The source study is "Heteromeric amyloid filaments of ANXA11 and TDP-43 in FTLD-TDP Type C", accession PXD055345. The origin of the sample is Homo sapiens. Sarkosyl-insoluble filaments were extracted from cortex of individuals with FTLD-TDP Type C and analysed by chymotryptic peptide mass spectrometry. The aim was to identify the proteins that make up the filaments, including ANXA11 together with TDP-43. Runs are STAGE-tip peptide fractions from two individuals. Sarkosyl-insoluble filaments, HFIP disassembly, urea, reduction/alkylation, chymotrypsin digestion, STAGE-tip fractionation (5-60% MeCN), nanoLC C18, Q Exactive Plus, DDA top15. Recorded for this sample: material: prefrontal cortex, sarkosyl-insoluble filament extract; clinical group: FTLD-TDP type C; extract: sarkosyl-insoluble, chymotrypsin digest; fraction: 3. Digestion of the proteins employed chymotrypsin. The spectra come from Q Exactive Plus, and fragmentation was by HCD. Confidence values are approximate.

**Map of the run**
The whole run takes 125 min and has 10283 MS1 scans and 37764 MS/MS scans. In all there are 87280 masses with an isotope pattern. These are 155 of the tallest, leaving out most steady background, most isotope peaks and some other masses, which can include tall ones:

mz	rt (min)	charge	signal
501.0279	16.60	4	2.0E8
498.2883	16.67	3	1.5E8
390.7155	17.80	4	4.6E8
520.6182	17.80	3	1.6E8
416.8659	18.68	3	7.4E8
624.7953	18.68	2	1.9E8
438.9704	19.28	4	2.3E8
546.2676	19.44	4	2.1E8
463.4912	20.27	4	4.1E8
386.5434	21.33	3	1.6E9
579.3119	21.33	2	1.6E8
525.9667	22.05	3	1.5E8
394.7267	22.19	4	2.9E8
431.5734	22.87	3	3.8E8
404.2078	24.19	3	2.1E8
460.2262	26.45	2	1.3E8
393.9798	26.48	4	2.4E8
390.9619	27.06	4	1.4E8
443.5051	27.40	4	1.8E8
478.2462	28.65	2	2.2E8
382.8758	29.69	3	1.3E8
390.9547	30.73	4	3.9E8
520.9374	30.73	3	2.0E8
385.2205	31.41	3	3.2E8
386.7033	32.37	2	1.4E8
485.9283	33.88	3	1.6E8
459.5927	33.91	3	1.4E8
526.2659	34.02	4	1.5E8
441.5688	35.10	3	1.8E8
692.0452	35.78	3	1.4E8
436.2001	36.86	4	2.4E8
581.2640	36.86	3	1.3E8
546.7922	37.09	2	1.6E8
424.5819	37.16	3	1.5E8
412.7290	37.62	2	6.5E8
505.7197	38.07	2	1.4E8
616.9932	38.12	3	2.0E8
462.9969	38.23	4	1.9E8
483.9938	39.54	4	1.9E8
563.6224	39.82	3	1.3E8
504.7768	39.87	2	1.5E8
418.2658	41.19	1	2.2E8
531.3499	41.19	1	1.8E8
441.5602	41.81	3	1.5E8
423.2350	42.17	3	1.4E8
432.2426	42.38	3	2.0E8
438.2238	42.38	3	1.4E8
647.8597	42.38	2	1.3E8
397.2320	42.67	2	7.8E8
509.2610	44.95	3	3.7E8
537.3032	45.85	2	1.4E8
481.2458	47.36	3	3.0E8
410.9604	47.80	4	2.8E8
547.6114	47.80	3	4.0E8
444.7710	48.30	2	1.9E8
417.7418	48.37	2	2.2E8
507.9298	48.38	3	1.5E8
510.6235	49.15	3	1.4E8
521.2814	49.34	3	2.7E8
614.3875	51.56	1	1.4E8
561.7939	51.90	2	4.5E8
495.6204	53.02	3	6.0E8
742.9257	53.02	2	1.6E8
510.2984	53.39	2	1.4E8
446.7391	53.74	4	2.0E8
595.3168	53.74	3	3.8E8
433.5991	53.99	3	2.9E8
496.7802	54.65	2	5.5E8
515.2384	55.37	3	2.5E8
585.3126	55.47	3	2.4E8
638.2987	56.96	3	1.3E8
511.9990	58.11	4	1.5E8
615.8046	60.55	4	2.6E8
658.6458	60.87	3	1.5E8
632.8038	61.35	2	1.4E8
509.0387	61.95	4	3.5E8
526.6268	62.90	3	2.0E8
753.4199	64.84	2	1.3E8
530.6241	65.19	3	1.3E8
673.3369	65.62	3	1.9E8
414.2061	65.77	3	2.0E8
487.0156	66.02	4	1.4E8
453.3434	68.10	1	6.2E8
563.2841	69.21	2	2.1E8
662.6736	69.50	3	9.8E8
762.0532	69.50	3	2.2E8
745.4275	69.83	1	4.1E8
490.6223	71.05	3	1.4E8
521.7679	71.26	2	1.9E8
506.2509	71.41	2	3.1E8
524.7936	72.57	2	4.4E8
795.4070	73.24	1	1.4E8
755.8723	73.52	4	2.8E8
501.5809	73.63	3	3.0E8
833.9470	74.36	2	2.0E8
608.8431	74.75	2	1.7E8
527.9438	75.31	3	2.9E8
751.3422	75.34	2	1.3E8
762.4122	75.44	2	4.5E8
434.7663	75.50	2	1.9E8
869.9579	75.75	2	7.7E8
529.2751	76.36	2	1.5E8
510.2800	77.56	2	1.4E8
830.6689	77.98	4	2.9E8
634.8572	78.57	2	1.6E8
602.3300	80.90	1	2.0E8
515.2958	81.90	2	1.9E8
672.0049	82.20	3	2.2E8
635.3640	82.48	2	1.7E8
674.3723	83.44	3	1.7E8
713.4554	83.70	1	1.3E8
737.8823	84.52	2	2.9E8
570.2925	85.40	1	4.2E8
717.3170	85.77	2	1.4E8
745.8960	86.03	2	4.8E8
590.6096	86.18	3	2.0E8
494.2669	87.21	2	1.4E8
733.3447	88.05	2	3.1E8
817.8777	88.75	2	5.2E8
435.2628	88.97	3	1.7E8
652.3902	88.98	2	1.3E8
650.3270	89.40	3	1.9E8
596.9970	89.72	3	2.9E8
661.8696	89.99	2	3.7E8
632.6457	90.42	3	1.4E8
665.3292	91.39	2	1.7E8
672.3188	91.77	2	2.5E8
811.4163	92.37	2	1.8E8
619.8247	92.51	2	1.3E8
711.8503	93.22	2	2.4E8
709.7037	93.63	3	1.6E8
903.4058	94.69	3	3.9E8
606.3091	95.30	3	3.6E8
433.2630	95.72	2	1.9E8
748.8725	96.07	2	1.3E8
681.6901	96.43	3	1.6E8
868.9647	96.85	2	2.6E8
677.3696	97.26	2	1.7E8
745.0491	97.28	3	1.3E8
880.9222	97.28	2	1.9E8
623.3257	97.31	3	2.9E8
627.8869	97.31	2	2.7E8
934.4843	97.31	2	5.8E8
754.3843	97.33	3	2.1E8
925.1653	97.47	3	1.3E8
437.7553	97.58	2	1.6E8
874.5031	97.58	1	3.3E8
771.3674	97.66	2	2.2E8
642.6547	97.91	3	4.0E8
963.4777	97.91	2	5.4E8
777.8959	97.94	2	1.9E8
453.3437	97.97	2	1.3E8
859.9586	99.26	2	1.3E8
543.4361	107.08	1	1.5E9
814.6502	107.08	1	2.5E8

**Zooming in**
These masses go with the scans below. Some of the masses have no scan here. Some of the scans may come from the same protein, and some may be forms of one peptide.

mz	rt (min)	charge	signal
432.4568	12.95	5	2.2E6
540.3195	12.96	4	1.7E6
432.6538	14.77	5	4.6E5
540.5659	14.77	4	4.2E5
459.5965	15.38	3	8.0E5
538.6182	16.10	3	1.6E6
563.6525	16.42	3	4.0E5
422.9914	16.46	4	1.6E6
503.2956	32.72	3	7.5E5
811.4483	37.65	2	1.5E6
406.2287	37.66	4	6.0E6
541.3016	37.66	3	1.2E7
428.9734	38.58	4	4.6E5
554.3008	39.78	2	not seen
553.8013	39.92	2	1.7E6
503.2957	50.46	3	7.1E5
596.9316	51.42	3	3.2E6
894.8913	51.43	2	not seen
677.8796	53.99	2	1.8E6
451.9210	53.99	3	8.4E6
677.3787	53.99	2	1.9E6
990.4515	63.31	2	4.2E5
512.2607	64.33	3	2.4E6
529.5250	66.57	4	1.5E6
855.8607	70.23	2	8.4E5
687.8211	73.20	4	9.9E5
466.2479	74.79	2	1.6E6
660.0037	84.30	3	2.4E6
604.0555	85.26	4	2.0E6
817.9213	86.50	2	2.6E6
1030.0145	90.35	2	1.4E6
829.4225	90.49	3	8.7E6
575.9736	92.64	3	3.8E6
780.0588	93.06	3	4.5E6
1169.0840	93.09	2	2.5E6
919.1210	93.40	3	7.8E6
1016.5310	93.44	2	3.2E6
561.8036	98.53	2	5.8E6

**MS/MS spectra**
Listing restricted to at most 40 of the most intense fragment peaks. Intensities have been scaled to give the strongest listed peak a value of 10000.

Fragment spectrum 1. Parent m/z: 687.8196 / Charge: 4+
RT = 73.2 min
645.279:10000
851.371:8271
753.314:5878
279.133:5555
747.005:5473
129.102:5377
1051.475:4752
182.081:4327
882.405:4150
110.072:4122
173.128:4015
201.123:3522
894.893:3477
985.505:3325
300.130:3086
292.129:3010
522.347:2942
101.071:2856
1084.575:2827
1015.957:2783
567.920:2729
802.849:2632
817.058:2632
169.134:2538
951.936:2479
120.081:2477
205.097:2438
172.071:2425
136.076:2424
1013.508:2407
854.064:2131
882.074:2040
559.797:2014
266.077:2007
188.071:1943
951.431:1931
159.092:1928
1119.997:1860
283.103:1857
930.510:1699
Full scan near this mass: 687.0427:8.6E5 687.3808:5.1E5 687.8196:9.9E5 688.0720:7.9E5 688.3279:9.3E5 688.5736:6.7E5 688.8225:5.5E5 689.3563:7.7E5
Possible sequences:
1. NGQPIHAELSPVTDFREAC(+57.02)C(+57.02)RQY, probability 0.99
Assigned peaks: 645.279 = y9++ | 851.371 = y13++ | 753.314 = y11++ | 747.005 = y18+++ | 1051.475 = y17++ | 182.081 = y1 | 110.072 = imm H | 173.128 = internal-LS-CO | 201.123 = internal-LS | 894.893 = y14++ | 300.130 = b3 | 292.129 = y2-H2O | 101.071 = imm Q | 1015.957 = y16++ | 567.920 = y13+++ | 802.849 = y12++ | 817.058 = y20+++ | 951.936 = y15++ isotope | 120.081 = imm F | 172.071 = b2 | 136.076 = imm Y | 951.431 = y15++ | 1119.997 = y18++ | 283.103 = b3-NH3

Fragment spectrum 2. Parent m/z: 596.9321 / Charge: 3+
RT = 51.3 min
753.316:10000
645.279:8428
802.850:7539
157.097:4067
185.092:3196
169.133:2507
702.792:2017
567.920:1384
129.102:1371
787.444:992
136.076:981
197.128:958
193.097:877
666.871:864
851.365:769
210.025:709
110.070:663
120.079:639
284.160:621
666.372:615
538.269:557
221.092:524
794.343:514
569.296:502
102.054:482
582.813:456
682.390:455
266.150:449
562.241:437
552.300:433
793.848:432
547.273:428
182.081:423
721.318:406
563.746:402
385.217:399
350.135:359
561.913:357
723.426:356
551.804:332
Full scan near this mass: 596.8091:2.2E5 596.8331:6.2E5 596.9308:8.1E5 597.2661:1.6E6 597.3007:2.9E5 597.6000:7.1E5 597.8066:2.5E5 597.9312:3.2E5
Compared with scan 1, this peptide measures about 959.47 Da lighter. Recurring here: scan 1's y1, y9++, y11++, y12++ and y13+++.
Possible sequences:
1. SPVTDFREAC(+57.02)C(+57.02)RQY, probability 0.90
Assigned peaks: 753.316 = y11++ | 645.279 = y9++ | 802.850 = y12++ | 157.097 = a2 | 185.092 = b2 | 169.133 = internal-PV-CO | 702.792 = y10++ | 567.920 = y13+++ | 136.076 = imm Y | 197.128 = internal-PV | 120.079 = imm F | 284.160 = b3 | 794.343 = y12-NH3++ | 102.054 = imm E | 266.150 = b3-H2O | 793.848 = y12-H2O++ | 182.081 = y1

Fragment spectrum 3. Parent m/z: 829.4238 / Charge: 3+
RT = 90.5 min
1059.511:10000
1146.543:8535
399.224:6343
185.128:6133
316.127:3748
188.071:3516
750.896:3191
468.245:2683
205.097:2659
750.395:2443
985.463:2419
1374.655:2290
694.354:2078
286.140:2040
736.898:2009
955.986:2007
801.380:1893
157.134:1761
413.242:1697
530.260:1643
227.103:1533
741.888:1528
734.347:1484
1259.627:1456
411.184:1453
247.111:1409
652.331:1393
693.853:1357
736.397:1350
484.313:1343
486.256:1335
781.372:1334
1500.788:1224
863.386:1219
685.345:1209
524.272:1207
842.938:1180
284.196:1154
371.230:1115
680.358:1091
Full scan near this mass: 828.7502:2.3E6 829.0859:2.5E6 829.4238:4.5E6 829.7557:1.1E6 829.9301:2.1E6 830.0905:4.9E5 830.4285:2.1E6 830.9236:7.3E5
Possible sequences:
1. Q(+0.98)GRVEGSSKESAGLIPSPELQEW at M+1, probability 0.45
2. QGRVEGSSKESAGLIPSPELQEW at M+2, probability 0.40
Either deamidation, or the instrument picked a heavier isotope.
Assigned peaks (top candidate): 1059.511 = b10 | 1146.543 = b11 | 316.127 = y2-H2O | 750.896 = b15++ | 468.245 = internal-PELQ | 205.097 = y1 | 985.463 = y8 | 694.354 = b14++ | 286.140 = internal-VEG | 955.986 = b19++ | 801.380 = y6 | 530.260 = b10++ | 227.103 = internal-PE | 741.888 = b15-H2O++ | 652.331 = internal-PSPELQ | 1500.788 = b15 | 685.345 = b14-H2O++ | 524.272 = internal-PSPEL | 842.938 = b17++ | 284.196 = internal-GLI

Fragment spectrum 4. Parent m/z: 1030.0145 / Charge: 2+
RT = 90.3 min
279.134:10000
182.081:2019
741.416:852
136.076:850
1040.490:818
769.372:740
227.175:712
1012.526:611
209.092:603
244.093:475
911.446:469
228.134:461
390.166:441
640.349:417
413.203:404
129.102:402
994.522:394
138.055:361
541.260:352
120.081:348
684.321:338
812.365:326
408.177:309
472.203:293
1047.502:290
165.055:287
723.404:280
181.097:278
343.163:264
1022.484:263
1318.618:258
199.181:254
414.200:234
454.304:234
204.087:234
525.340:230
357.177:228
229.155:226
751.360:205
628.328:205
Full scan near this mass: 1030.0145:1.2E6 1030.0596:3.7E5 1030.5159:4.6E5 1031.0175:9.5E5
Possible sequences:
1. ILVQADTPSSPSIDQVEPY, probability 0.90
Assigned peaks: 279.134 = y2 | 182.081 = y1 | 741.416 = b7 | 136.076 = imm Y | 227.175 = b2 | 1012.526 = b10 | 244.093 = internal-DQ | 228.134 = internal-VQ | 390.166 = y3-H2O | 413.203 = internal-PSID | 994.522 = b10-H2O | 541.260 = internal-PSIDQ | 408.177 = y3 | 472.203 = internal-DQVE | 1047.502 = y9 | 723.404 = b7-H2O | 343.163 = internal-DQV | 1318.618 = y12 | 199.181 = a2 | 414.200 = internal-VQAD | 454.304 = b4 | 525.340 = b5 | 357.177 = internal-IDQ

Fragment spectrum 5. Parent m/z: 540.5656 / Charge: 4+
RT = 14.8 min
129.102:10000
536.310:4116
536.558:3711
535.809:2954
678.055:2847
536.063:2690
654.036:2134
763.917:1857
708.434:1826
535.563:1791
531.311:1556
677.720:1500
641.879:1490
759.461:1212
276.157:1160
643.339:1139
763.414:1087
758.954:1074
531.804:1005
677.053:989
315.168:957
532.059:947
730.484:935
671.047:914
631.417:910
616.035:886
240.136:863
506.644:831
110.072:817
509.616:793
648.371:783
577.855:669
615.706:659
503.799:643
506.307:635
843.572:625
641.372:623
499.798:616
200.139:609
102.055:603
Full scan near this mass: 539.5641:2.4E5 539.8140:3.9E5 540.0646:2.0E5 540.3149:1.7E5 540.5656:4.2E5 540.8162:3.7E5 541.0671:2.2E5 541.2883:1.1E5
Possible sequences:
1. KAN(+0.98)AEKTSGSNVKIVKVKKE, probability 0.85
Assigned peaks: 536.310 = parent-NH3++++ | 536.558 = parent-NH3++++ isotope | 678.055 = y19+++ isotope | 536.063 = parent-H2O++++ | 654.036 = y18+++ | 708.434 = y13++ | 677.720 = y19+++ | 759.461 = y14++ isotope | 276.157 = y2 | 643.339 = b6 | 758.954 = y14++ | 315.168 = b3 | 730.484 = y6 | 631.417 = y5 | 616.035 = y17+++ isotope | 506.644 = y14+++ isotope | 615.706 = y17+++ | 506.307 = y14+++ | 843.572 = y7 | 200.139 = b2 | 102.055 = imm E

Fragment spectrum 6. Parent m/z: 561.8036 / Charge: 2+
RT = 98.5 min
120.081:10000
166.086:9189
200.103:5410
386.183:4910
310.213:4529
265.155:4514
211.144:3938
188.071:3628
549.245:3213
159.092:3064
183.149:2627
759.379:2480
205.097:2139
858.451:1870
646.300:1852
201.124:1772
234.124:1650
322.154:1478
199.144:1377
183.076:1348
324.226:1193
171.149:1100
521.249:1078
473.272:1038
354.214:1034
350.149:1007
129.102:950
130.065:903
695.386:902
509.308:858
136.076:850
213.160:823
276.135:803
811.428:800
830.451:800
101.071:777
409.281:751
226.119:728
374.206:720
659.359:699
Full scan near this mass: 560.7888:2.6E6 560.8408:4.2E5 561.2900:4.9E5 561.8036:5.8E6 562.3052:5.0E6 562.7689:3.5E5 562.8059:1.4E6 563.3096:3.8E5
Possible sequences:
1. AQWYPIVVF, probability 0.99
Assigned peaks: 120.081 = imm F | 166.086 = y1 | 200.103 = b2 | 386.183 = b3 | 310.213 = internal-PIV | 265.155 = y2 | 211.144 = internal-PI | 549.245 = b4 | 159.092 = imm W | 183.149 = internal-PI-CO | 759.379 = b6 | 858.451 = b7 | 646.300 = b5 | 322.154 = internal-WY-CO | 199.144 = internal-VV | 183.076 = b2-NH3 | 171.149 = internal-VV-CO | 521.249 = a4 | 350.149 = internal-WY | 136.076 = imm Y | 213.160 = internal-IV | 830.451 = a7 | 101.071 = imm Q | 409.281 = internal-PIVV | 374.206 = internal-YPI

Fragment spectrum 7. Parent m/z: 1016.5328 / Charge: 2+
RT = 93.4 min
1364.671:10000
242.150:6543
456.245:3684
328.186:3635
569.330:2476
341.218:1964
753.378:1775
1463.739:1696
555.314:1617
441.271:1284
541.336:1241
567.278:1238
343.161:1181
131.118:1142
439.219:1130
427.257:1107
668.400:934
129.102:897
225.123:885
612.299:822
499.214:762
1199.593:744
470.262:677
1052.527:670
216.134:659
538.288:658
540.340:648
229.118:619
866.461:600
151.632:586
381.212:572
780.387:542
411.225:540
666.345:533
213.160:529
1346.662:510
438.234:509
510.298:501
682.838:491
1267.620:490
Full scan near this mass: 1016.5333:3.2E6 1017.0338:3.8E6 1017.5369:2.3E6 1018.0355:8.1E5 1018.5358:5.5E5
Possible sequences:
1. LQVDIVPSQGEISVGESKF, probability 0.99
Assigned peaks: 1364.671 = y13 | 242.150 = b2 | 456.245 = b4 | 328.186 = internal-VDI | 569.330 = b5 | 341.218 = b3 | 753.378 = y7 | 1463.739 = y14 | 541.336 = a5 | 567.278 = y5 | 343.161 = internal-QVD | 439.219 = b4-NH3 | 427.257 = internal-VDIV | 668.400 = b6 | 225.123 = b2-NH3 | 612.299 = internal-PSQGEI | 499.214 = internal-PSQGE | 1052.527 = y10 | 216.134 = internal-SK | 229.118 = internal-DI | 866.461 = y8 | 381.212 = y3 | 666.345 = y6 | 213.160 = internal-IV | 1346.662 = y13-H2O | 438.234 = b4-H2O | 682.838 = y13++ | 1267.620 = y12

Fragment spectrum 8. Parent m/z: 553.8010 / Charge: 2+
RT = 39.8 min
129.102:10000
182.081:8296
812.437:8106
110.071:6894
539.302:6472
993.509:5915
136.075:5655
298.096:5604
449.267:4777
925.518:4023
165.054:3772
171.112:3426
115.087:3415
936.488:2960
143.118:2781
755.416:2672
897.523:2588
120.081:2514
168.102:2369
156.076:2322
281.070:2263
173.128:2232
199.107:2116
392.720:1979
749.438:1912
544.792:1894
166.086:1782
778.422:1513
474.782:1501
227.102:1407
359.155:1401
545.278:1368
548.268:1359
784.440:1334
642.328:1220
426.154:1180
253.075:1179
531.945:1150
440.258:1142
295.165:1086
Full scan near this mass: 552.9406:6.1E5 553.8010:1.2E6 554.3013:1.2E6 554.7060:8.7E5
Possible sequences:
1. LGGTARAQGLY, probability 0.99
Assigned peaks: 182.081 = y1 | 812.437 = b9 | 993.509 = y10 | 136.075 = imm Y | 925.518 = b10 | 171.112 = b2 | 936.488 = y9 | 143.118 = a2 | 755.416 = b8 | 897.523 = a10 | 544.792 = parent-H2O++ | 778.422 = y7 | 784.440 = a9 | 295.165 = y2

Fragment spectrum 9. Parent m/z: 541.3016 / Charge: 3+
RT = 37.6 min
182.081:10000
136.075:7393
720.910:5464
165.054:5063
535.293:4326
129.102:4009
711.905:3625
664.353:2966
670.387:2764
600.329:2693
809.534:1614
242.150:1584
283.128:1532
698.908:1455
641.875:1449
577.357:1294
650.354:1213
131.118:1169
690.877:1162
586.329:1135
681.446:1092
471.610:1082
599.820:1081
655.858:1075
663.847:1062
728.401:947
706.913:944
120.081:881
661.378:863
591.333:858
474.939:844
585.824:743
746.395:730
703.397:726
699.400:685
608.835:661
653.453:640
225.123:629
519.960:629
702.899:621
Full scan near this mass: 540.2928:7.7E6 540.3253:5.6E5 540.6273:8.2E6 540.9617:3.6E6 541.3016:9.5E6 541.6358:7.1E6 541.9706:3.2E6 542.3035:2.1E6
Possible sequences:
1. LQIRGIKKTDEGTY, probability 0.99
Assigned peaks: 182.081 = y1 | 136.075 = imm Y | 720.910 = b13++ | 535.293 = parent-H2O+++ | 711.905 = b13-H2O++ | 670.387 = b12++ | 809.534 = b7 | 242.150 = b2 | 283.128 = y2 | 641.875 = b11++ | 577.357 = b10++ | 690.877 = y12++ | 681.446 = b6 | 661.378 = b12-H2O++ | 746.395 = y13-NH3++ | 225.123 = b2-NH3

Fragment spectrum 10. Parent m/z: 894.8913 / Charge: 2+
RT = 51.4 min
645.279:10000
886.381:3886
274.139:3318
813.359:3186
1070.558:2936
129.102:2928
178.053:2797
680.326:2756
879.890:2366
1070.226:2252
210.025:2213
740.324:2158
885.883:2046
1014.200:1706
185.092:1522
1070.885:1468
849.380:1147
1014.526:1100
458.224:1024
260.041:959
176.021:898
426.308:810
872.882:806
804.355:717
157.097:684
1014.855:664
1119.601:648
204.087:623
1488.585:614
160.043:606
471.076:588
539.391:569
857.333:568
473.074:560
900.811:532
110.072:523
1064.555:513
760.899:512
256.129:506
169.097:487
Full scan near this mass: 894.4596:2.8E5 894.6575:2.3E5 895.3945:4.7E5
Possible sequences:
1. SPVTDFREAC(+57.02)C(+57.02)RQY, probability 0.90
Assigned peaks: 645.279 = y9++ | 886.381 = parent-NH3++ | 740.324 = b12++ | 885.883 = parent-H2O++ | 185.092 = b2 | 804.355 = b13++ | 157.097 = a2 | 1488.585 = y11-NH3 | 857.333 = y6

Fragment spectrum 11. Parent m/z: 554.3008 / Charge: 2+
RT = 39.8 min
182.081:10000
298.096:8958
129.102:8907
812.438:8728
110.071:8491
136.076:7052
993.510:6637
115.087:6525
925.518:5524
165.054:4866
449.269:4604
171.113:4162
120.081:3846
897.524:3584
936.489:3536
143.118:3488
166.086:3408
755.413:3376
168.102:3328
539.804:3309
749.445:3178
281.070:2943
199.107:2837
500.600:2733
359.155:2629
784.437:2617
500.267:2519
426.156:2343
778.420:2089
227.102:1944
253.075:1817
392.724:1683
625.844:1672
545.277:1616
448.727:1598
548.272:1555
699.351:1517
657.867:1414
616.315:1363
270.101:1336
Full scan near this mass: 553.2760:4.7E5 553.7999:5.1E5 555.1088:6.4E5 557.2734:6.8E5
Possible sequences:
1. LGGTARAQGLY at M+1, probability 0.99
Assigned peaks: 182.081 = y1 | 812.438 = b9 | 136.076 = imm Y | 993.510 = y10 | 925.518 = b10 | 171.113 = b2 | 897.524 = a10 | 936.489 = y9 | 143.118 = a2 | 755.413 = b8 | 784.437 = a9 | 778.420 = y7

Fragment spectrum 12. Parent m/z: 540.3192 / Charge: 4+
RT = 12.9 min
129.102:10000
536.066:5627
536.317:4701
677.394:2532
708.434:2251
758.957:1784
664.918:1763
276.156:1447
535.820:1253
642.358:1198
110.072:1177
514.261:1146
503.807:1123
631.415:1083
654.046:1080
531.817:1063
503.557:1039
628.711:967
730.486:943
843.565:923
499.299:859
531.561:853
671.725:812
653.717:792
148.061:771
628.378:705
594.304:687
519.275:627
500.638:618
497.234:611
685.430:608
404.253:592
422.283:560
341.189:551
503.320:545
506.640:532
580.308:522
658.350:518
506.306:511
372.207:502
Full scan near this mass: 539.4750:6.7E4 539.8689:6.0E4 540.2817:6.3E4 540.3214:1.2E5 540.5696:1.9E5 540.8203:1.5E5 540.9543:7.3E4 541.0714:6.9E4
Compared with scan 5, the neutral mass is about 0.99 Da lighter. Shared peaks include that scan's y2, y5, y6, y7, y13++, y14++ and y14+++. Moved by the same mass, divided by the ion's charge: scan 5's b6 to 642.358, y18+++ to 653.717, y19+++ to 677.394.
Possible sequences:
1. KANAEKTSGSNVKIVKVKKE, probability 0.99
Assigned peaks: 536.066 = parent-NH3++++ | 536.317 = parent-NH3++++ isotope | 677.394 = y19+++ | 708.434 = y13++ | 758.957 = y14++ | 664.918 = y12++ | 276.156 = y2 | 535.820 = parent-H2O++++ | 642.358 = b6 | 514.261 = b5 | 631.415 = y5 | 654.046 = y18+++ isotope | 628.711 = b18+++ isotope | 730.486 = y6 | 843.565 = y7 | 653.717 = y18+++ | 148.061 = y1 | 628.378 = b18+++ | 594.304 = b12++ | 497.234 = b5-NH3 | 404.253 = y3 | 422.283 = y7++ | 503.320 = y4 | 506.640 = y14+++ isotope | 658.350 = b13++ | 506.306 = y14+++ | 372.207 = b7++

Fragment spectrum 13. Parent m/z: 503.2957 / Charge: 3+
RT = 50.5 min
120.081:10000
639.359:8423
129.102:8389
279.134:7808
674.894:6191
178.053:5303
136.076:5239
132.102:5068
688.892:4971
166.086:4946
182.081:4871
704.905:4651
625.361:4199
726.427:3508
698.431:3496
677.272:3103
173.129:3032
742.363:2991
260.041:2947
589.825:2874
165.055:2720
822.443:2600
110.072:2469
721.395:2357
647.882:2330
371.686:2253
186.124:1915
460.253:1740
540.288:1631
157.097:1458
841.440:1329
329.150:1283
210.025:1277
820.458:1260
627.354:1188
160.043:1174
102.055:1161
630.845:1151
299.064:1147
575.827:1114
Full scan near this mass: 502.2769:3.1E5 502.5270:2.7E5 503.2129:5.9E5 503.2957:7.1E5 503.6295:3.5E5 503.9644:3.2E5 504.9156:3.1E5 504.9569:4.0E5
Possible sequences:
1. VNERQPQARVVVL, probability 0.99
Assigned peaks: 639.359 = b11++ | 132.102 = y1 | 688.892 = b12++ | 704.905 = y12++ | 589.825 = b10++ | 647.882 = y11++ | 186.124 = a2 | 540.288 = b9++ | 102.055 = imm E | 630.845 = b11-NH3++

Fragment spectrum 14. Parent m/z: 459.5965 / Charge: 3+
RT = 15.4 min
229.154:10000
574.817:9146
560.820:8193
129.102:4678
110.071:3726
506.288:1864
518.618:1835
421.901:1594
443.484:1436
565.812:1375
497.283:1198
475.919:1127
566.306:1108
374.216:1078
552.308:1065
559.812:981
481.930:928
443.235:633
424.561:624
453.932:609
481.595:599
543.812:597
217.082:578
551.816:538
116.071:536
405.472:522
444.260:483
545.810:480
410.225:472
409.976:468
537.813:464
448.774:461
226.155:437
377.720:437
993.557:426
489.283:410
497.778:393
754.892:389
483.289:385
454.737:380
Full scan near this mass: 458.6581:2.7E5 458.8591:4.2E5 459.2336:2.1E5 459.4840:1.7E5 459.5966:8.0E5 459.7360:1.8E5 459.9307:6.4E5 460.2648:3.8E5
Possible sequences:
1. KRSRPEAVSHPL, probability 0.90
Assigned peaks: 229.154 = y2 | 574.817 = b10++ | 110.071 = imm H | 506.288 = b9++ | 565.812 = b10-H2O++ | 497.283 = b9-H2O++ | 566.306 = b10-NH3++ | 552.308 = y5 | 377.720 = b6++ | 993.557 = b9-H2O | 497.778 = b9-NH3++

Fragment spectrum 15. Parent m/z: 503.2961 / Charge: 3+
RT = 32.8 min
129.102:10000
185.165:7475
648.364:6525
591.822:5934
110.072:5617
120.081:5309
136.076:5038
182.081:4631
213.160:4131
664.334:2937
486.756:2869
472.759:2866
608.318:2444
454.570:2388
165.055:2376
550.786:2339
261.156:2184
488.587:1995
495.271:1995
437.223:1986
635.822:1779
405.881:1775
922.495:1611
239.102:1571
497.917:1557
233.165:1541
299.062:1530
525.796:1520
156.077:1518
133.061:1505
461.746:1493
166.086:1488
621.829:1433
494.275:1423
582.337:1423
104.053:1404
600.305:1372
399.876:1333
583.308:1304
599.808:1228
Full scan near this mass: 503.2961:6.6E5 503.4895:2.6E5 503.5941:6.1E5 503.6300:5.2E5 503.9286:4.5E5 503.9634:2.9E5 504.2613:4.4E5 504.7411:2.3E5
Possible sequences:
1. VLIGASGVGRSHIKN, probability 0.90
Assigned peaks: 185.165 = a2 | 648.364 = y13++ | 591.822 = y12++ | 110.072 = imm H | 213.160 = b2 | 261.156 = y2 | 133.061 = y1 | 494.275 = y4-NH3 | 583.308 = y12-NH3++

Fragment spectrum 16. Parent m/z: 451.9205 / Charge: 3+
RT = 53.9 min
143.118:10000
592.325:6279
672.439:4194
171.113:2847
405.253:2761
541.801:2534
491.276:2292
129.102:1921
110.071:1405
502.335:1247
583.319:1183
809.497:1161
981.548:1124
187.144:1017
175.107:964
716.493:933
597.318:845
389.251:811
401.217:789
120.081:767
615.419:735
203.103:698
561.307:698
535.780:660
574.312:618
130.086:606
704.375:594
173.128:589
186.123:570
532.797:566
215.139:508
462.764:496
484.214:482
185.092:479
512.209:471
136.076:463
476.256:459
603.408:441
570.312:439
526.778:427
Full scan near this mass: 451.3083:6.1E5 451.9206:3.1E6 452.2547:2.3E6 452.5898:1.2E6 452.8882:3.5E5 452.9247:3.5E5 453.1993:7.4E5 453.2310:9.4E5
Possible sequences:
1. AVTTGDHGIIRTL, probability 0.99
Assigned peaks: 143.118 = a2 | 592.325 = y11++ | 672.439 = y6 | 171.113 = b2 | 405.253 = y7++ | 541.801 = y10++ | 491.276 = y9++ | 110.071 = imm H | 502.335 = y4 | 583.319 = y11-H2O++ | 809.497 = y7 | 981.548 = y9 | 175.107 = internal-TT-CO | 389.251 = y3 | 615.419 = y5 | 203.103 = internal-TT | 561.307 = b11++ | 186.123 = y3-H2O++ | 532.797 = y10-H2O++ | 215.139 = y2-H2O | 462.764 = y8++ | 185.092 = internal-TT-H2O

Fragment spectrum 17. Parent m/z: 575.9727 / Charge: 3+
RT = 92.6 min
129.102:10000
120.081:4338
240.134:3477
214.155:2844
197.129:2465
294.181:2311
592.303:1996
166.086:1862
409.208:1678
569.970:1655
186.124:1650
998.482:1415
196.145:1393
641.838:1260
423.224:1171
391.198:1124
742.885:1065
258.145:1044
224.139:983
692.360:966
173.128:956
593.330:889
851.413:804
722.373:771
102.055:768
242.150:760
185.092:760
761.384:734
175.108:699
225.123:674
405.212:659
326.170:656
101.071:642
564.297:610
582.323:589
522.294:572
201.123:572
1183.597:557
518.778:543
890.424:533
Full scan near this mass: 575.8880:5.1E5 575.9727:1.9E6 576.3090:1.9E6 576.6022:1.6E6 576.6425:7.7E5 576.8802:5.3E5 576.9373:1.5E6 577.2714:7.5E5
Possible sequences:
1. QLTTVGKFEEAVEKF, probability 0.99
Assigned peaks: 120.081 = imm F | 240.134 = internal-EK-H2O | 214.155 = a2 | 294.181 = y2 | 592.303 = y10++ | 166.086 = y1 | 569.970 = parent-H2O+++ | 186.124 = internal-GK | 998.482 = y8 | 641.838 = y11++ | 423.224 = y3 | 742.885 = y13++ | 258.145 = internal-EK | 224.139 = b2-H2O | 692.360 = y12++ | 173.128 = internal-TV-CO | 593.330 = y5 | 851.413 = y7 | 722.373 = y6 | 102.055 = imm E | 242.150 = b2 | 225.123 = b2-NH3 | 405.212 = y3-H2O | 326.170 = b3-NH3 | 101.071 = a1 | 582.323 = b6-H2O | 522.294 = y4 | 201.123 = internal-TV | 1183.597 = y10

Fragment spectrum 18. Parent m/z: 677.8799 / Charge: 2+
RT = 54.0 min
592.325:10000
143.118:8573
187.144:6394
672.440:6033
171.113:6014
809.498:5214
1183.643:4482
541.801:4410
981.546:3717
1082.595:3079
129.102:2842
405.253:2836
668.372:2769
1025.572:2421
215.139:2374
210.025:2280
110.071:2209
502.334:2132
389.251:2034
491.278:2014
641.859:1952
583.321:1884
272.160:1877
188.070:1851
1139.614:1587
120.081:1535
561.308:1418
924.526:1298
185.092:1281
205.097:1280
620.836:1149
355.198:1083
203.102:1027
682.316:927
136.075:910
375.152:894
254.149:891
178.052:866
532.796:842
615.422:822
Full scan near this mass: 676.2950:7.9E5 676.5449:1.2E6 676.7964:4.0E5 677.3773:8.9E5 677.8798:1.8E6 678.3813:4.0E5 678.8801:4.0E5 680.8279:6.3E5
Possible sequences:
1. AVTTGDHGIIRTL at M+1, probability 0.99
Assigned peaks: 592.325 = y11++ | 143.118 = a2 | 672.440 = y6 | 171.113 = b2 | 809.498 = y7 | 1183.643 = y11 | 541.801 = y10++ | 981.546 = y9 | 1082.595 = y10 | 405.253 = y7++ | 668.372 = parent-H2O++ | 215.139 = y2-H2O | 110.071 = imm H | 502.334 = y4 | 389.251 = y3 | 491.278 = y9++ | 641.859 = y12++ | 583.321 = y11-H2O++ | 272.160 = b3 | 561.308 = b11++ | 924.526 = y8 | 185.092 = internal-TT-H2O | 355.198 = b4-H2O | 203.102 = internal-TT | 682.316 = b7 | 375.152 = internal-TTGD | 254.149 = b3-H2O | 532.796 = y10-H2O++ | 615.422 = y5

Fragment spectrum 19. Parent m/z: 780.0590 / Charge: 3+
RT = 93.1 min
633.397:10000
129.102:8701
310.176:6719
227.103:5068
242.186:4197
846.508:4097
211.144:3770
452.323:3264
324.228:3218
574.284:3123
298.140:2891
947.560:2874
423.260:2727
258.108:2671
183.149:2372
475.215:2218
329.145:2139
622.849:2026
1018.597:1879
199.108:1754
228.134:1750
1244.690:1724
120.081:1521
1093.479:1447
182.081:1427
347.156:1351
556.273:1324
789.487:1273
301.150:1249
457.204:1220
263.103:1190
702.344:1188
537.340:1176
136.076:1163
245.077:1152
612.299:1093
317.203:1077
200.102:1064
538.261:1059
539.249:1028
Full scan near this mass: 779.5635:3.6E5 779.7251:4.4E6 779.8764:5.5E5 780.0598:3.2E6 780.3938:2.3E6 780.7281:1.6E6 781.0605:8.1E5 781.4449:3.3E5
Possible sequences:
1. SSTAQVQFDEPEATGGVPILKY at M+1, probability 0.99
Assigned peaks: 633.397 = y5 | 310.176 = y2 | 227.103 = internal-EP | 242.186 = internal-LK | 846.508 = y8 | 211.144 = internal-PI | 452.323 = internal-PILK | 324.228 = internal-PIL | 574.284 = b6 | 298.140 = internal-PEA | 947.560 = y9 | 423.260 = y3 | 258.108 = b3-H2O | 183.149 = internal-PI-CO | 475.215 = b5 | 329.145 = b4-H2O | 622.849 = y12++ | 1018.597 = y10 | 199.108 = internal-EP-CO | 228.134 = internal-QV | 1244.690 = y12 | 120.081 = imm F | 1093.479 = b10 | 182.081 = y1 | 347.156 = b4 | 556.273 = b6-H2O | 789.487 = y7 | 301.150 = internal-TAQ | 457.204 = b5-H2O | 263.103 = internal-FD | 702.344 = b7 | 136.076 = imm Y | 245.077 = internal-DE | 317.203 = y5++ | 200.102 = internal-AQ

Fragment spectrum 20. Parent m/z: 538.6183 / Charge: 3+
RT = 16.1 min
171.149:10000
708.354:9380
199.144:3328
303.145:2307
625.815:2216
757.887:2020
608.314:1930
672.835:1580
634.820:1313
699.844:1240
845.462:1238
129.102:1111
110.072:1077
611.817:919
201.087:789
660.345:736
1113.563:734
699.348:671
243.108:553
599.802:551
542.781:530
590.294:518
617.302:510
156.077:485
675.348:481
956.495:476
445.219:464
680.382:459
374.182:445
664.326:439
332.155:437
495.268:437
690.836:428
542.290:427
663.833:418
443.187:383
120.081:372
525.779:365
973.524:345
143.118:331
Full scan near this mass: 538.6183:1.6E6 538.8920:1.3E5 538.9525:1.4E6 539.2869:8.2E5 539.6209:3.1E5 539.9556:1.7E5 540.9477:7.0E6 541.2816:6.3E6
Possible sequences:
1. VVAENQQGKSKAAHF, probability 0.99
Assigned peaks: 171.149 = a2 | 708.354 = y13++ | 199.144 = b2 | 303.145 = y2 | 757.887 = y14++ | 608.314 = y11++ | 672.835 = y12++ | 699.844 = y13-NH3++ | 845.462 = y8 | 110.072 = imm H | 201.087 = internal-AE | 660.345 = y6 | 699.348 = y13-H2O++ | 243.108 = internal-NQ | 599.802 = y11-NH3++ | 542.781 = y10-NH3++ | 956.495 = y9-NH3 | 445.219 = y4 | 374.182 = y3 | 664.326 = y12-NH3++ | 542.290 = y10-H2O++ | 663.833 = y12-H2O++ | 443.187 = internal-AENQ | 120.081 = imm F | 973.524 = y9

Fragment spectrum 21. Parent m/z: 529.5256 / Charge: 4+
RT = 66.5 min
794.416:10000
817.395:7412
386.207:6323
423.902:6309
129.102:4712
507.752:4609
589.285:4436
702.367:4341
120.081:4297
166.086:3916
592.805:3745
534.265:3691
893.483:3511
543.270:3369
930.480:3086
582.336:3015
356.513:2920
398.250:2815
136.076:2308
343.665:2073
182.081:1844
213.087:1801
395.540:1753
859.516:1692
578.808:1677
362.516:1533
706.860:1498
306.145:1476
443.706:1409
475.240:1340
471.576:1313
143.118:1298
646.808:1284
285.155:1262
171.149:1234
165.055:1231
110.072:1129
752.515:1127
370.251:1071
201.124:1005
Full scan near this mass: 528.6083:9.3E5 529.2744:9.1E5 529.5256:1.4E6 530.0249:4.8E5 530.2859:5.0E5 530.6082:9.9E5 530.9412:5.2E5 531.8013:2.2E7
Possible sequences:
1. RREEDAEKAVIDLNNRW at M+1, probability 0.99
Assigned peaks: 817.395 = y6 | 507.752 = b8++ | 589.285 = y4 | 702.367 = y5 | 592.805 = b10++ | 534.265 = b9-H2O++ | 543.270 = b9++ | 930.480 = y7 | 343.665 = b5++ | 395.540 = b10+++ | 362.516 = b9+++ | 706.860 = b12++ | 443.706 = b7++ | 475.240 = y3 | 471.576 = b12+++

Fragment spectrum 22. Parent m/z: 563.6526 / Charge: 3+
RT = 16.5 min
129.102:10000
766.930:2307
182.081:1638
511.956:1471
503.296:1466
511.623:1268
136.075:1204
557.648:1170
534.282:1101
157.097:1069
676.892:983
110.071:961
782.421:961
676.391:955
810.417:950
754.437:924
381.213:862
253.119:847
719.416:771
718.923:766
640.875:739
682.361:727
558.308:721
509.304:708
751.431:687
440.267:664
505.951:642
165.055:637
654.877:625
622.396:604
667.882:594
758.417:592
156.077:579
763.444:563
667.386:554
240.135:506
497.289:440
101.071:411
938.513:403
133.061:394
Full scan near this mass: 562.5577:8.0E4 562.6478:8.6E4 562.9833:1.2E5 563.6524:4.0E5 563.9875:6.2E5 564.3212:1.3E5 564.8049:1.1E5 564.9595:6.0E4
Possible sequences:
1. GVPRNASQKEIKKAY, probability 0.99
Assigned peaks: 129.102 = a2 | 766.930 = y13++ | 182.081 = y1 | 511.956 = y13+++ isotope | 511.623 = y13+++ | 136.075 = imm Y | 557.648 = parent-H2O+++ | 534.282 = b10++ | 157.097 = b2 | 782.421 = a8 | 810.417 = b8 | 754.437 = b14++ | 381.213 = y3 | 253.119 = y2 | 718.923 = b13++ | 682.361 = b7 | 509.304 = y4 | 751.431 = y6 | 440.267 = y7++ | 654.877 = b12++ | 622.396 = y5 | 758.417 = y13-NH3++ | 101.071 = imm Q | 938.513 = b9

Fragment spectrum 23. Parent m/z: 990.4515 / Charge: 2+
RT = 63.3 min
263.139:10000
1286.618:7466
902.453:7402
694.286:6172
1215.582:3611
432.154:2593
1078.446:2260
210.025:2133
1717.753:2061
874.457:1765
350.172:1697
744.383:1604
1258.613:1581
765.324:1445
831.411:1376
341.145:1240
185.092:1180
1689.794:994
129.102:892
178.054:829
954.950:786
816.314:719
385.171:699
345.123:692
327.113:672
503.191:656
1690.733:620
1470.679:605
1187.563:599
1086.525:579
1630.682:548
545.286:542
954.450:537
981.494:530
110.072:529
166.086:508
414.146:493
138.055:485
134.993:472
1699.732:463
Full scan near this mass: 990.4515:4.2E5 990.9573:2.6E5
Possible sequences:
1. RVASMAQSAPSEAPSC(+57.02)SPF, probability 0.99
Assigned peaks: 263.139 = y2 | 1286.618 = b13 | 902.453 = b9 | 694.286 = y6 | 1215.582 = b12 | 432.154 = internal-PSC(+57.02)S | 1078.446 = y10 | 1717.753 = b17 | 874.457 = a9 | 350.172 = y3 | 744.383 = b7 | 1258.613 = a13 | 765.324 = y7 | 831.411 = b8 | 185.092 = internal-PS | 385.171 = internal-APSE | 345.123 = internal-PSC(+57.02) | 327.113 = internal-PSC(+57.02)-H2O | 1086.525 = b11 | 545.286 = b5 | 981.494 = b10-H2O | 166.086 = y1

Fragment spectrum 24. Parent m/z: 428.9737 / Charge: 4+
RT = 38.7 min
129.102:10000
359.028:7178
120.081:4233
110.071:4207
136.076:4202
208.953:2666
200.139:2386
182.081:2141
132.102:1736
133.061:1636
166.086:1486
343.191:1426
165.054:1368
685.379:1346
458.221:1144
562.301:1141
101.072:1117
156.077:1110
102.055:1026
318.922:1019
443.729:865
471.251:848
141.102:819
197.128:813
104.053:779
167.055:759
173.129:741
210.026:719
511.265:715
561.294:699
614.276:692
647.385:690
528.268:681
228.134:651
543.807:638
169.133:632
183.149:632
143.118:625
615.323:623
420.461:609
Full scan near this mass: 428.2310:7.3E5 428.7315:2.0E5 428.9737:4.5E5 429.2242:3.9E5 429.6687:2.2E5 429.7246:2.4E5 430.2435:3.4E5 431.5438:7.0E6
Possible sequences:
1. NLIKQDDGGSPIRHY, probability 0.90
Assigned peaks: 110.071 = imm H | 136.076 = imm Y | 200.139 = a2 | 182.081 = y1 | 343.191 = y5++ | 685.379 = y5 | 458.221 = y12+++ | 101.072 = imm Q | 443.729 = y8++ | 511.265 = b14+++ | 614.276 = y11-NH3++ | 228.134 = b2

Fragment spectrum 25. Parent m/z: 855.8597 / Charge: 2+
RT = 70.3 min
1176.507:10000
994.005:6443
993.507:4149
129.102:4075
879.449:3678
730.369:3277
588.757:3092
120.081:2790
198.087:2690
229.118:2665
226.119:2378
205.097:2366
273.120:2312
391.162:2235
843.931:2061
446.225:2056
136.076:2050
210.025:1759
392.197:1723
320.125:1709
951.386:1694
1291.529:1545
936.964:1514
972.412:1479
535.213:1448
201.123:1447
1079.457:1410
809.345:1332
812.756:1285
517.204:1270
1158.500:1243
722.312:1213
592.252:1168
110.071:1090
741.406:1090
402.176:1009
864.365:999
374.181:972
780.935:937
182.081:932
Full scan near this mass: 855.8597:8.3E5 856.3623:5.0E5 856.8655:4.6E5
Possible sequences:
1. GSAGFDPGASGSQHSYW, probability 0.99
Assigned peaks: 1176.507 = y11 | 588.757 = y11++ | 120.081 = imm F | 198.087 = b3-H2O | 226.119 = internal-PGA | 205.097 = y1 | 273.120 = b4 | 391.162 = internal-AGFD | 136.076 = imm Y | 320.125 = internal-GFD | 951.386 = y8 | 1291.529 = y12 | 535.213 = b6 | 1079.457 = y10 | 517.204 = b6-H2O | 1158.500 = y11-H2O | 592.252 = y4 | 110.071 = imm H | 402.176 = b5-H2O | 864.365 = y7

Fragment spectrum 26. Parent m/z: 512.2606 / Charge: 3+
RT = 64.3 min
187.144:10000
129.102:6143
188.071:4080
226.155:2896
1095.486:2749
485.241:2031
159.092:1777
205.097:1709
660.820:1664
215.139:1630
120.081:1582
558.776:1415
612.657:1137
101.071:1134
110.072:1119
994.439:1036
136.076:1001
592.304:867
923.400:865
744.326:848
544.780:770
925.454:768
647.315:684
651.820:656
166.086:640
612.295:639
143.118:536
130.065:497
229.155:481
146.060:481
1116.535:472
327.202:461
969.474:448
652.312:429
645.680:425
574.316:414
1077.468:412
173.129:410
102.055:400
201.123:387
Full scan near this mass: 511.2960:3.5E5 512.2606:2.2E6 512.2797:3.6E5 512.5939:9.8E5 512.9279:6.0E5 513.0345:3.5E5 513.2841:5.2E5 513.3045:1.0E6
Possible sequences:
1. TLPKTAGGDRADFW, probability 0.99
Assigned peaks: 187.144 = a2 | 226.155 = internal-PK | 1095.486 = y10 | 159.092 = imm W | 205.097 = y1 | 660.820 = y12++ | 215.139 = b2 | 120.081 = imm F | 994.439 = y9 | 592.304 = b12++ | 923.400 = y8 | 651.820 = y12-H2O++ | 612.295 = y11++ | 327.202 = internal-PKT | 652.312 = y12-NH3++ | 1077.468 = y10-H2O

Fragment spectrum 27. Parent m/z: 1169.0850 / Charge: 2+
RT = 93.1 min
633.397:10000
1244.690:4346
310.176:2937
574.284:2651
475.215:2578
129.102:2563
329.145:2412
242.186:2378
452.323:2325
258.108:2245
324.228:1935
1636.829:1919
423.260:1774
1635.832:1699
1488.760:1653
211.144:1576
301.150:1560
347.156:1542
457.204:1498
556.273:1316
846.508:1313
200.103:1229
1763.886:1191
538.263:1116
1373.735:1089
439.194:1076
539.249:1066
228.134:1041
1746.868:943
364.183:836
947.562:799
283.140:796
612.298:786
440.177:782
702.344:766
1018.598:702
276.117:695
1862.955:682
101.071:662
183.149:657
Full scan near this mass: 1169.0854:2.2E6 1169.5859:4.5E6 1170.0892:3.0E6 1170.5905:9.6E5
Possible sequences:
1. SSTAQVQFDEPEATGGVPILKY, probability 0.99
Assigned peaks: 633.397 = y5 | 1244.690 = y12 | 310.176 = y2 | 574.284 = b6 | 475.215 = b5 | 329.145 = b4-H2O | 242.186 = internal-LK | 452.323 = internal-PILK | 258.108 = b3-H2O | 324.228 = internal-PIL | 1636.829 = y15 isotope | 423.260 = y3 | 1635.832 = y15 | 1488.760 = y14 | 211.144 = internal-PI | 301.150 = internal-TAQ | 347.156 = b4 | 457.204 = b5-H2O | 556.273 = b6-H2O | 846.508 = y8 | 200.103 = internal-AQ | 1763.886 = y16 | 1373.735 = y13 | 228.134 = internal-QV | 1746.868 = y16-NH3 | 947.562 = y9 | 283.140 = internal-TAQ-H2O | 702.344 = b7 | 1018.598 = y10 | 276.117 = b3 | 1862.955 = y17 | 101.071 = imm Q | 183.149 = internal-PI-CO

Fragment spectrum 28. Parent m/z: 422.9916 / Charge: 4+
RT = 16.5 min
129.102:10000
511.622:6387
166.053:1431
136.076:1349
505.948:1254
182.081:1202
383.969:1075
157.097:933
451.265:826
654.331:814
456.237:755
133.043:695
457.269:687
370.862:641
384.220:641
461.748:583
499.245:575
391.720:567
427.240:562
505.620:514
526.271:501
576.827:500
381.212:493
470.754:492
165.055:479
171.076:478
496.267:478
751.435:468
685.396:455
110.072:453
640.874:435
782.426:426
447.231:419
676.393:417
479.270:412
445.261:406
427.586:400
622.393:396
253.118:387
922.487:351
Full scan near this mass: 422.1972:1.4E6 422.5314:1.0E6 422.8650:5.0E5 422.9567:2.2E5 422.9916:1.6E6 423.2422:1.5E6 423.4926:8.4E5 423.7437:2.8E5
The same neutral mass as scan 22, at another charge and at about the same time. Recurring here: that scan's b2, y1, y2, y3, y5, y6 and y13+++.
Possible sequences:
1. GVPRNASQKEIKKAY, probability 0.99
Assigned peaks: 129.102 = a2 | 511.622 = y13+++ | 136.076 = imm Y | 182.081 = y1 | 383.969 = y13++++ | 157.097 = b2 | 654.331 = internal-PRNASQ | 384.220 = y13++++ isotope | 427.240 = y11+++ | 526.271 = internal-PRNAS | 381.212 = y3 | 751.435 = y6 | 479.270 = y12+++ | 622.393 = y5 | 253.118 = y2

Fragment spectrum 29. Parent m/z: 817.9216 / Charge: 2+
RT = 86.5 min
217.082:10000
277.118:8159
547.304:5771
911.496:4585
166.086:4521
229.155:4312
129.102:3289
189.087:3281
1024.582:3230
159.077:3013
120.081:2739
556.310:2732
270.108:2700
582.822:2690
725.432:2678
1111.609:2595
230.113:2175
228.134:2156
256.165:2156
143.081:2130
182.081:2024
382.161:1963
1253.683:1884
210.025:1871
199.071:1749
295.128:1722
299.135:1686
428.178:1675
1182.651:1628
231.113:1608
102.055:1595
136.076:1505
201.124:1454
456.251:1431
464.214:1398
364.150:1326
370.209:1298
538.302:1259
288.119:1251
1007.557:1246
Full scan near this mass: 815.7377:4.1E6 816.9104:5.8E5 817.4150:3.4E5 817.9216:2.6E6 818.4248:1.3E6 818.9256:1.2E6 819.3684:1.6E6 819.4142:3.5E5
Possible sequences:
1. AALNGKGLGEISAASEF, probability 0.99
Assigned peaks: 217.082 = internal-SE | 277.118 = y2-H2O | 547.304 = b12-H2O++ | 911.496 = b10 | 166.086 = y1 | 189.087 = internal-SE-CO | 1024.582 = b11 | 159.077 = internal-SA | 120.081 = imm F | 556.310 = b12++ | 270.108 = internal-ASE-H2O | 582.822 = b13-H2O++ | 725.432 = b8 | 1111.609 = b12 | 230.113 = internal-SAA | 228.134 = internal-LN | 256.165 = b3 | 143.081 = b2 | 382.161 = y3 | 1253.683 = b14 | 199.071 = internal-SE-H2O | 295.128 = y2 | 1182.651 = b13 | 102.055 = imm E | 201.124 = internal-IS | 456.251 = b10++ | 364.150 = y3-H2O | 370.209 = b4 | 538.302 = b6-NH3 | 288.119 = internal-ASE | 1007.557 = b11-NH3

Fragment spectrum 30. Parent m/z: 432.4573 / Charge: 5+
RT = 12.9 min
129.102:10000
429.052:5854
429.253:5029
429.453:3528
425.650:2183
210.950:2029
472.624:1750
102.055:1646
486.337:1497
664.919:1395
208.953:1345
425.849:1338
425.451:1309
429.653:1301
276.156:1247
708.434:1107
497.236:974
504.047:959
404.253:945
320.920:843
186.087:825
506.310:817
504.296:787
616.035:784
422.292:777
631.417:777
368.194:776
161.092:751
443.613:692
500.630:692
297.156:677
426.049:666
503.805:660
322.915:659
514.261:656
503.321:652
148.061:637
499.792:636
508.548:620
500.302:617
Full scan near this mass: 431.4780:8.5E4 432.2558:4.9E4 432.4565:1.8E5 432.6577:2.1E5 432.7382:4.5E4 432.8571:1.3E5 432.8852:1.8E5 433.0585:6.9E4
The same neutral mass as scan 12, in a different charge state and at about the same time. Recurring here: scan 12's y2, y3, y4, y5, y7++, y12++, y13++ and y14+++.
Possible sequences:
1. KANAEKTSGSNVKIVKVKKE, probability 0.99
Assigned peaks: 429.052 = parent-NH3^5 | 429.253 = parent-NH3^5 isotope | 429.453 = parent-NH3^5 2nd isotope | 472.624 = y13+++ | 102.055 = imm E | 486.337 = y8++ | 664.919 = y12++ | 429.653 = parent-NH3^5 3rd isotope | 276.156 = y2 | 708.434 = y13++ | 497.236 = b5-NH3 | 404.253 = y3 | 506.310 = y14+++ | 422.292 = y7++ | 631.417 = y5 | 368.194 = b4-NH3 | 443.613 = y12+++ | 297.156 = b3-NH3 | 514.261 = b5 | 503.321 = y4 | 148.061 = y1

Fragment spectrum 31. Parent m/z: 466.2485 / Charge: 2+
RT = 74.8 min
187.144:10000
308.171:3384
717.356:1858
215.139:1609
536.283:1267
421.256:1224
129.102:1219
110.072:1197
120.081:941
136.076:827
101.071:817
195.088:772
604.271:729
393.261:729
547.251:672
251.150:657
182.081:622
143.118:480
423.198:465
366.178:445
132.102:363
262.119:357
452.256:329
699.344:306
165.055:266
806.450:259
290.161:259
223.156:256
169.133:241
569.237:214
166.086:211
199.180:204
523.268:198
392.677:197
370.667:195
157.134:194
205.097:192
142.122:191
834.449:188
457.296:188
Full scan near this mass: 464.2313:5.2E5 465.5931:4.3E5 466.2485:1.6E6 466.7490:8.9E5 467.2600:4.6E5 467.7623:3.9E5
Possible sequences:
1. TLLGHLDY, probability 0.99
Assigned peaks: 187.144 = a2 | 308.171 = internal-LGH | 717.356 = y6 | 215.139 = b2 | 421.256 = internal-LLGH | 110.072 = imm H | 136.076 = imm Y | 195.088 = internal-GH | 604.271 = y5 | 547.251 = y4 | 251.150 = internal-HL | 182.081 = y1 | 423.198 = internal-GHLD | 366.178 = internal-HLD | 699.344 = y6-H2O | 223.156 = internal-HL-CO

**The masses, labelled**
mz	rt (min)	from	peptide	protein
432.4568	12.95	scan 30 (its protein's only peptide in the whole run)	KANAEKTSGSNVKIVKVKKE	ATP5F1E (rests on one peptide)
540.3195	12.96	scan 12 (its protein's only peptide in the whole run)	KANAEKTSGSNVKIVKVKKE	ATP5F1E (rests on one peptide)
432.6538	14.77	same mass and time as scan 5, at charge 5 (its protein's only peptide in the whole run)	KAN(+0.98)AEKTSGSNVKIVKVKKE	ATP5F1E (rests on one peptide)
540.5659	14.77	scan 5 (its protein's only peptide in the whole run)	KAN(+0.98)AEKTSGSNVKIVKVKKE	ATP5F1E (rests on one peptide)
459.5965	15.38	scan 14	KRSRPEAVSHPL	MPP1
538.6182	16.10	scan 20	VVAENQQGKSKAAHF	NCAM1
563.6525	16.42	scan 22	GVPRNASQKEIKKAY	DNAJA3
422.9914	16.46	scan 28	GVPRNASQKEIKKAY	DNAJA3
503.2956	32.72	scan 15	VLIGASGVGRSHIKN	MPP1
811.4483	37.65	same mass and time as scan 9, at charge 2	LQIRGIKKTDEGTY	NCAM1
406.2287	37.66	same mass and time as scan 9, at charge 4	LQIRGIKKTDEGTY	NCAM1
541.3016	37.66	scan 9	LQIRGIKKTDEGTY	NCAM1
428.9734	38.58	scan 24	NLIKQDDGGSPIRHY	NCAM1
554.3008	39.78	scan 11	LGGTARAQGLY at M+1	DNAJA3
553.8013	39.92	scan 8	LGGTARAQGLY	DNAJA3
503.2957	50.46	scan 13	VNERQPQARVVVL	PAFAH1B3
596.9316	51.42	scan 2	SPVTDFREAC(+57.02)C(+57.02)RQY	U2AF1
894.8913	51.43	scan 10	SPVTDFREAC(+57.02)C(+57.02)RQY	U2AF1
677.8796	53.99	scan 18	AVTTGDHGIIRTL at M+1	COPA
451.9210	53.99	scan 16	AVTTGDHGIIRTL	COPA
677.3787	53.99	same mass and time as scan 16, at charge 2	AVTTGDHGIIRTL	COPA
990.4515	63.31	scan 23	RVASMAQSAPSEAPSC(+57.02)SPF	MPP1
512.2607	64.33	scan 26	TLPKTAGGDRADFW	TJP1
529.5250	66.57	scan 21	RREEDAEKAVIDLNNRW at M+1	U2AF1
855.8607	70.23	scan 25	GSAGFDPGASGSQHSYW	DNAJA3
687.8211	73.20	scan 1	NGQPIHAELSPVTDFREAC(+57.02)C(+57.02)RQY	U2AF1
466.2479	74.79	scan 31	TLLGHLDY	COPA
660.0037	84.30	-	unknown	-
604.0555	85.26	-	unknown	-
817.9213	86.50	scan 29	AALNGKGLGEISAASEF	NCAM1
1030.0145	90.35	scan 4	ILVQADTPSSPSIDQVEPY	NCAM1
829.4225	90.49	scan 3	Q(+0.98)GRVEGSSKESAGLIPSPELQEW at M+1 (uncertain)	MPP1
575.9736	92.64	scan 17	QLTTVGKFEEAVEKF	COPA
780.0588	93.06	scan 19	SSTAQVQFDEPEATGGVPILKY at M+1	NCAM1
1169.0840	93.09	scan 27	SSTAQVQFDEPEATGGVPILKY	NCAM1
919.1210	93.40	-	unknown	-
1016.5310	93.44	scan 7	LQVDIVPSQGEISVGESKF	NCAM1
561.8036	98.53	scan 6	AQWYPIVVF	TJP1

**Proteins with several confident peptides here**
- Scans 1, 2, 10 and 21: 3 peptides of Splicing factor U2AF 35 kDa subunit (U2AF1, Q01081). These scans cover residues 118-134 and 136-158 of its 240 residues.
- Scans 3, 14, 15 and 23: 4 peptides of 55 kDa erythrocyte membrane protein (MPP1, Q00013). These scans cover residues 29-40, 204-245 and 286-300 of its 466 residues.
- Scans 4, 7, 9, 19, 20, 24, 27 and 29: 7 peptides of Neural cell adhesion molecule 1 (NCAM1, P13591). These scans cover residues 20-38, 174-187, 503-543, 587-603, 631-645 and 684-698 of its 858 residues.
- Scans 6 and 26: 2 peptides of Tight junction protein 1 (TJP1, Q07157). These scans cover residues 589-602 and 719-727 of its 1748 residues.
- Scans 8, 11, 22, 25 and 28: 3 peptides of DnaJ homolog subfamily A member 3, mitochondrial (DNAJA3, Q96EY1). These scans cover residues 99-113, 158-174 and 359-369 of its 480 residues.
- Scans 16, 17, 18 and 31: 3 peptides of Coatomer subunit alpha (COPA, P53621). These scans cover residues 88-95, 552-564 and 1015-1029 of its 1224 residues.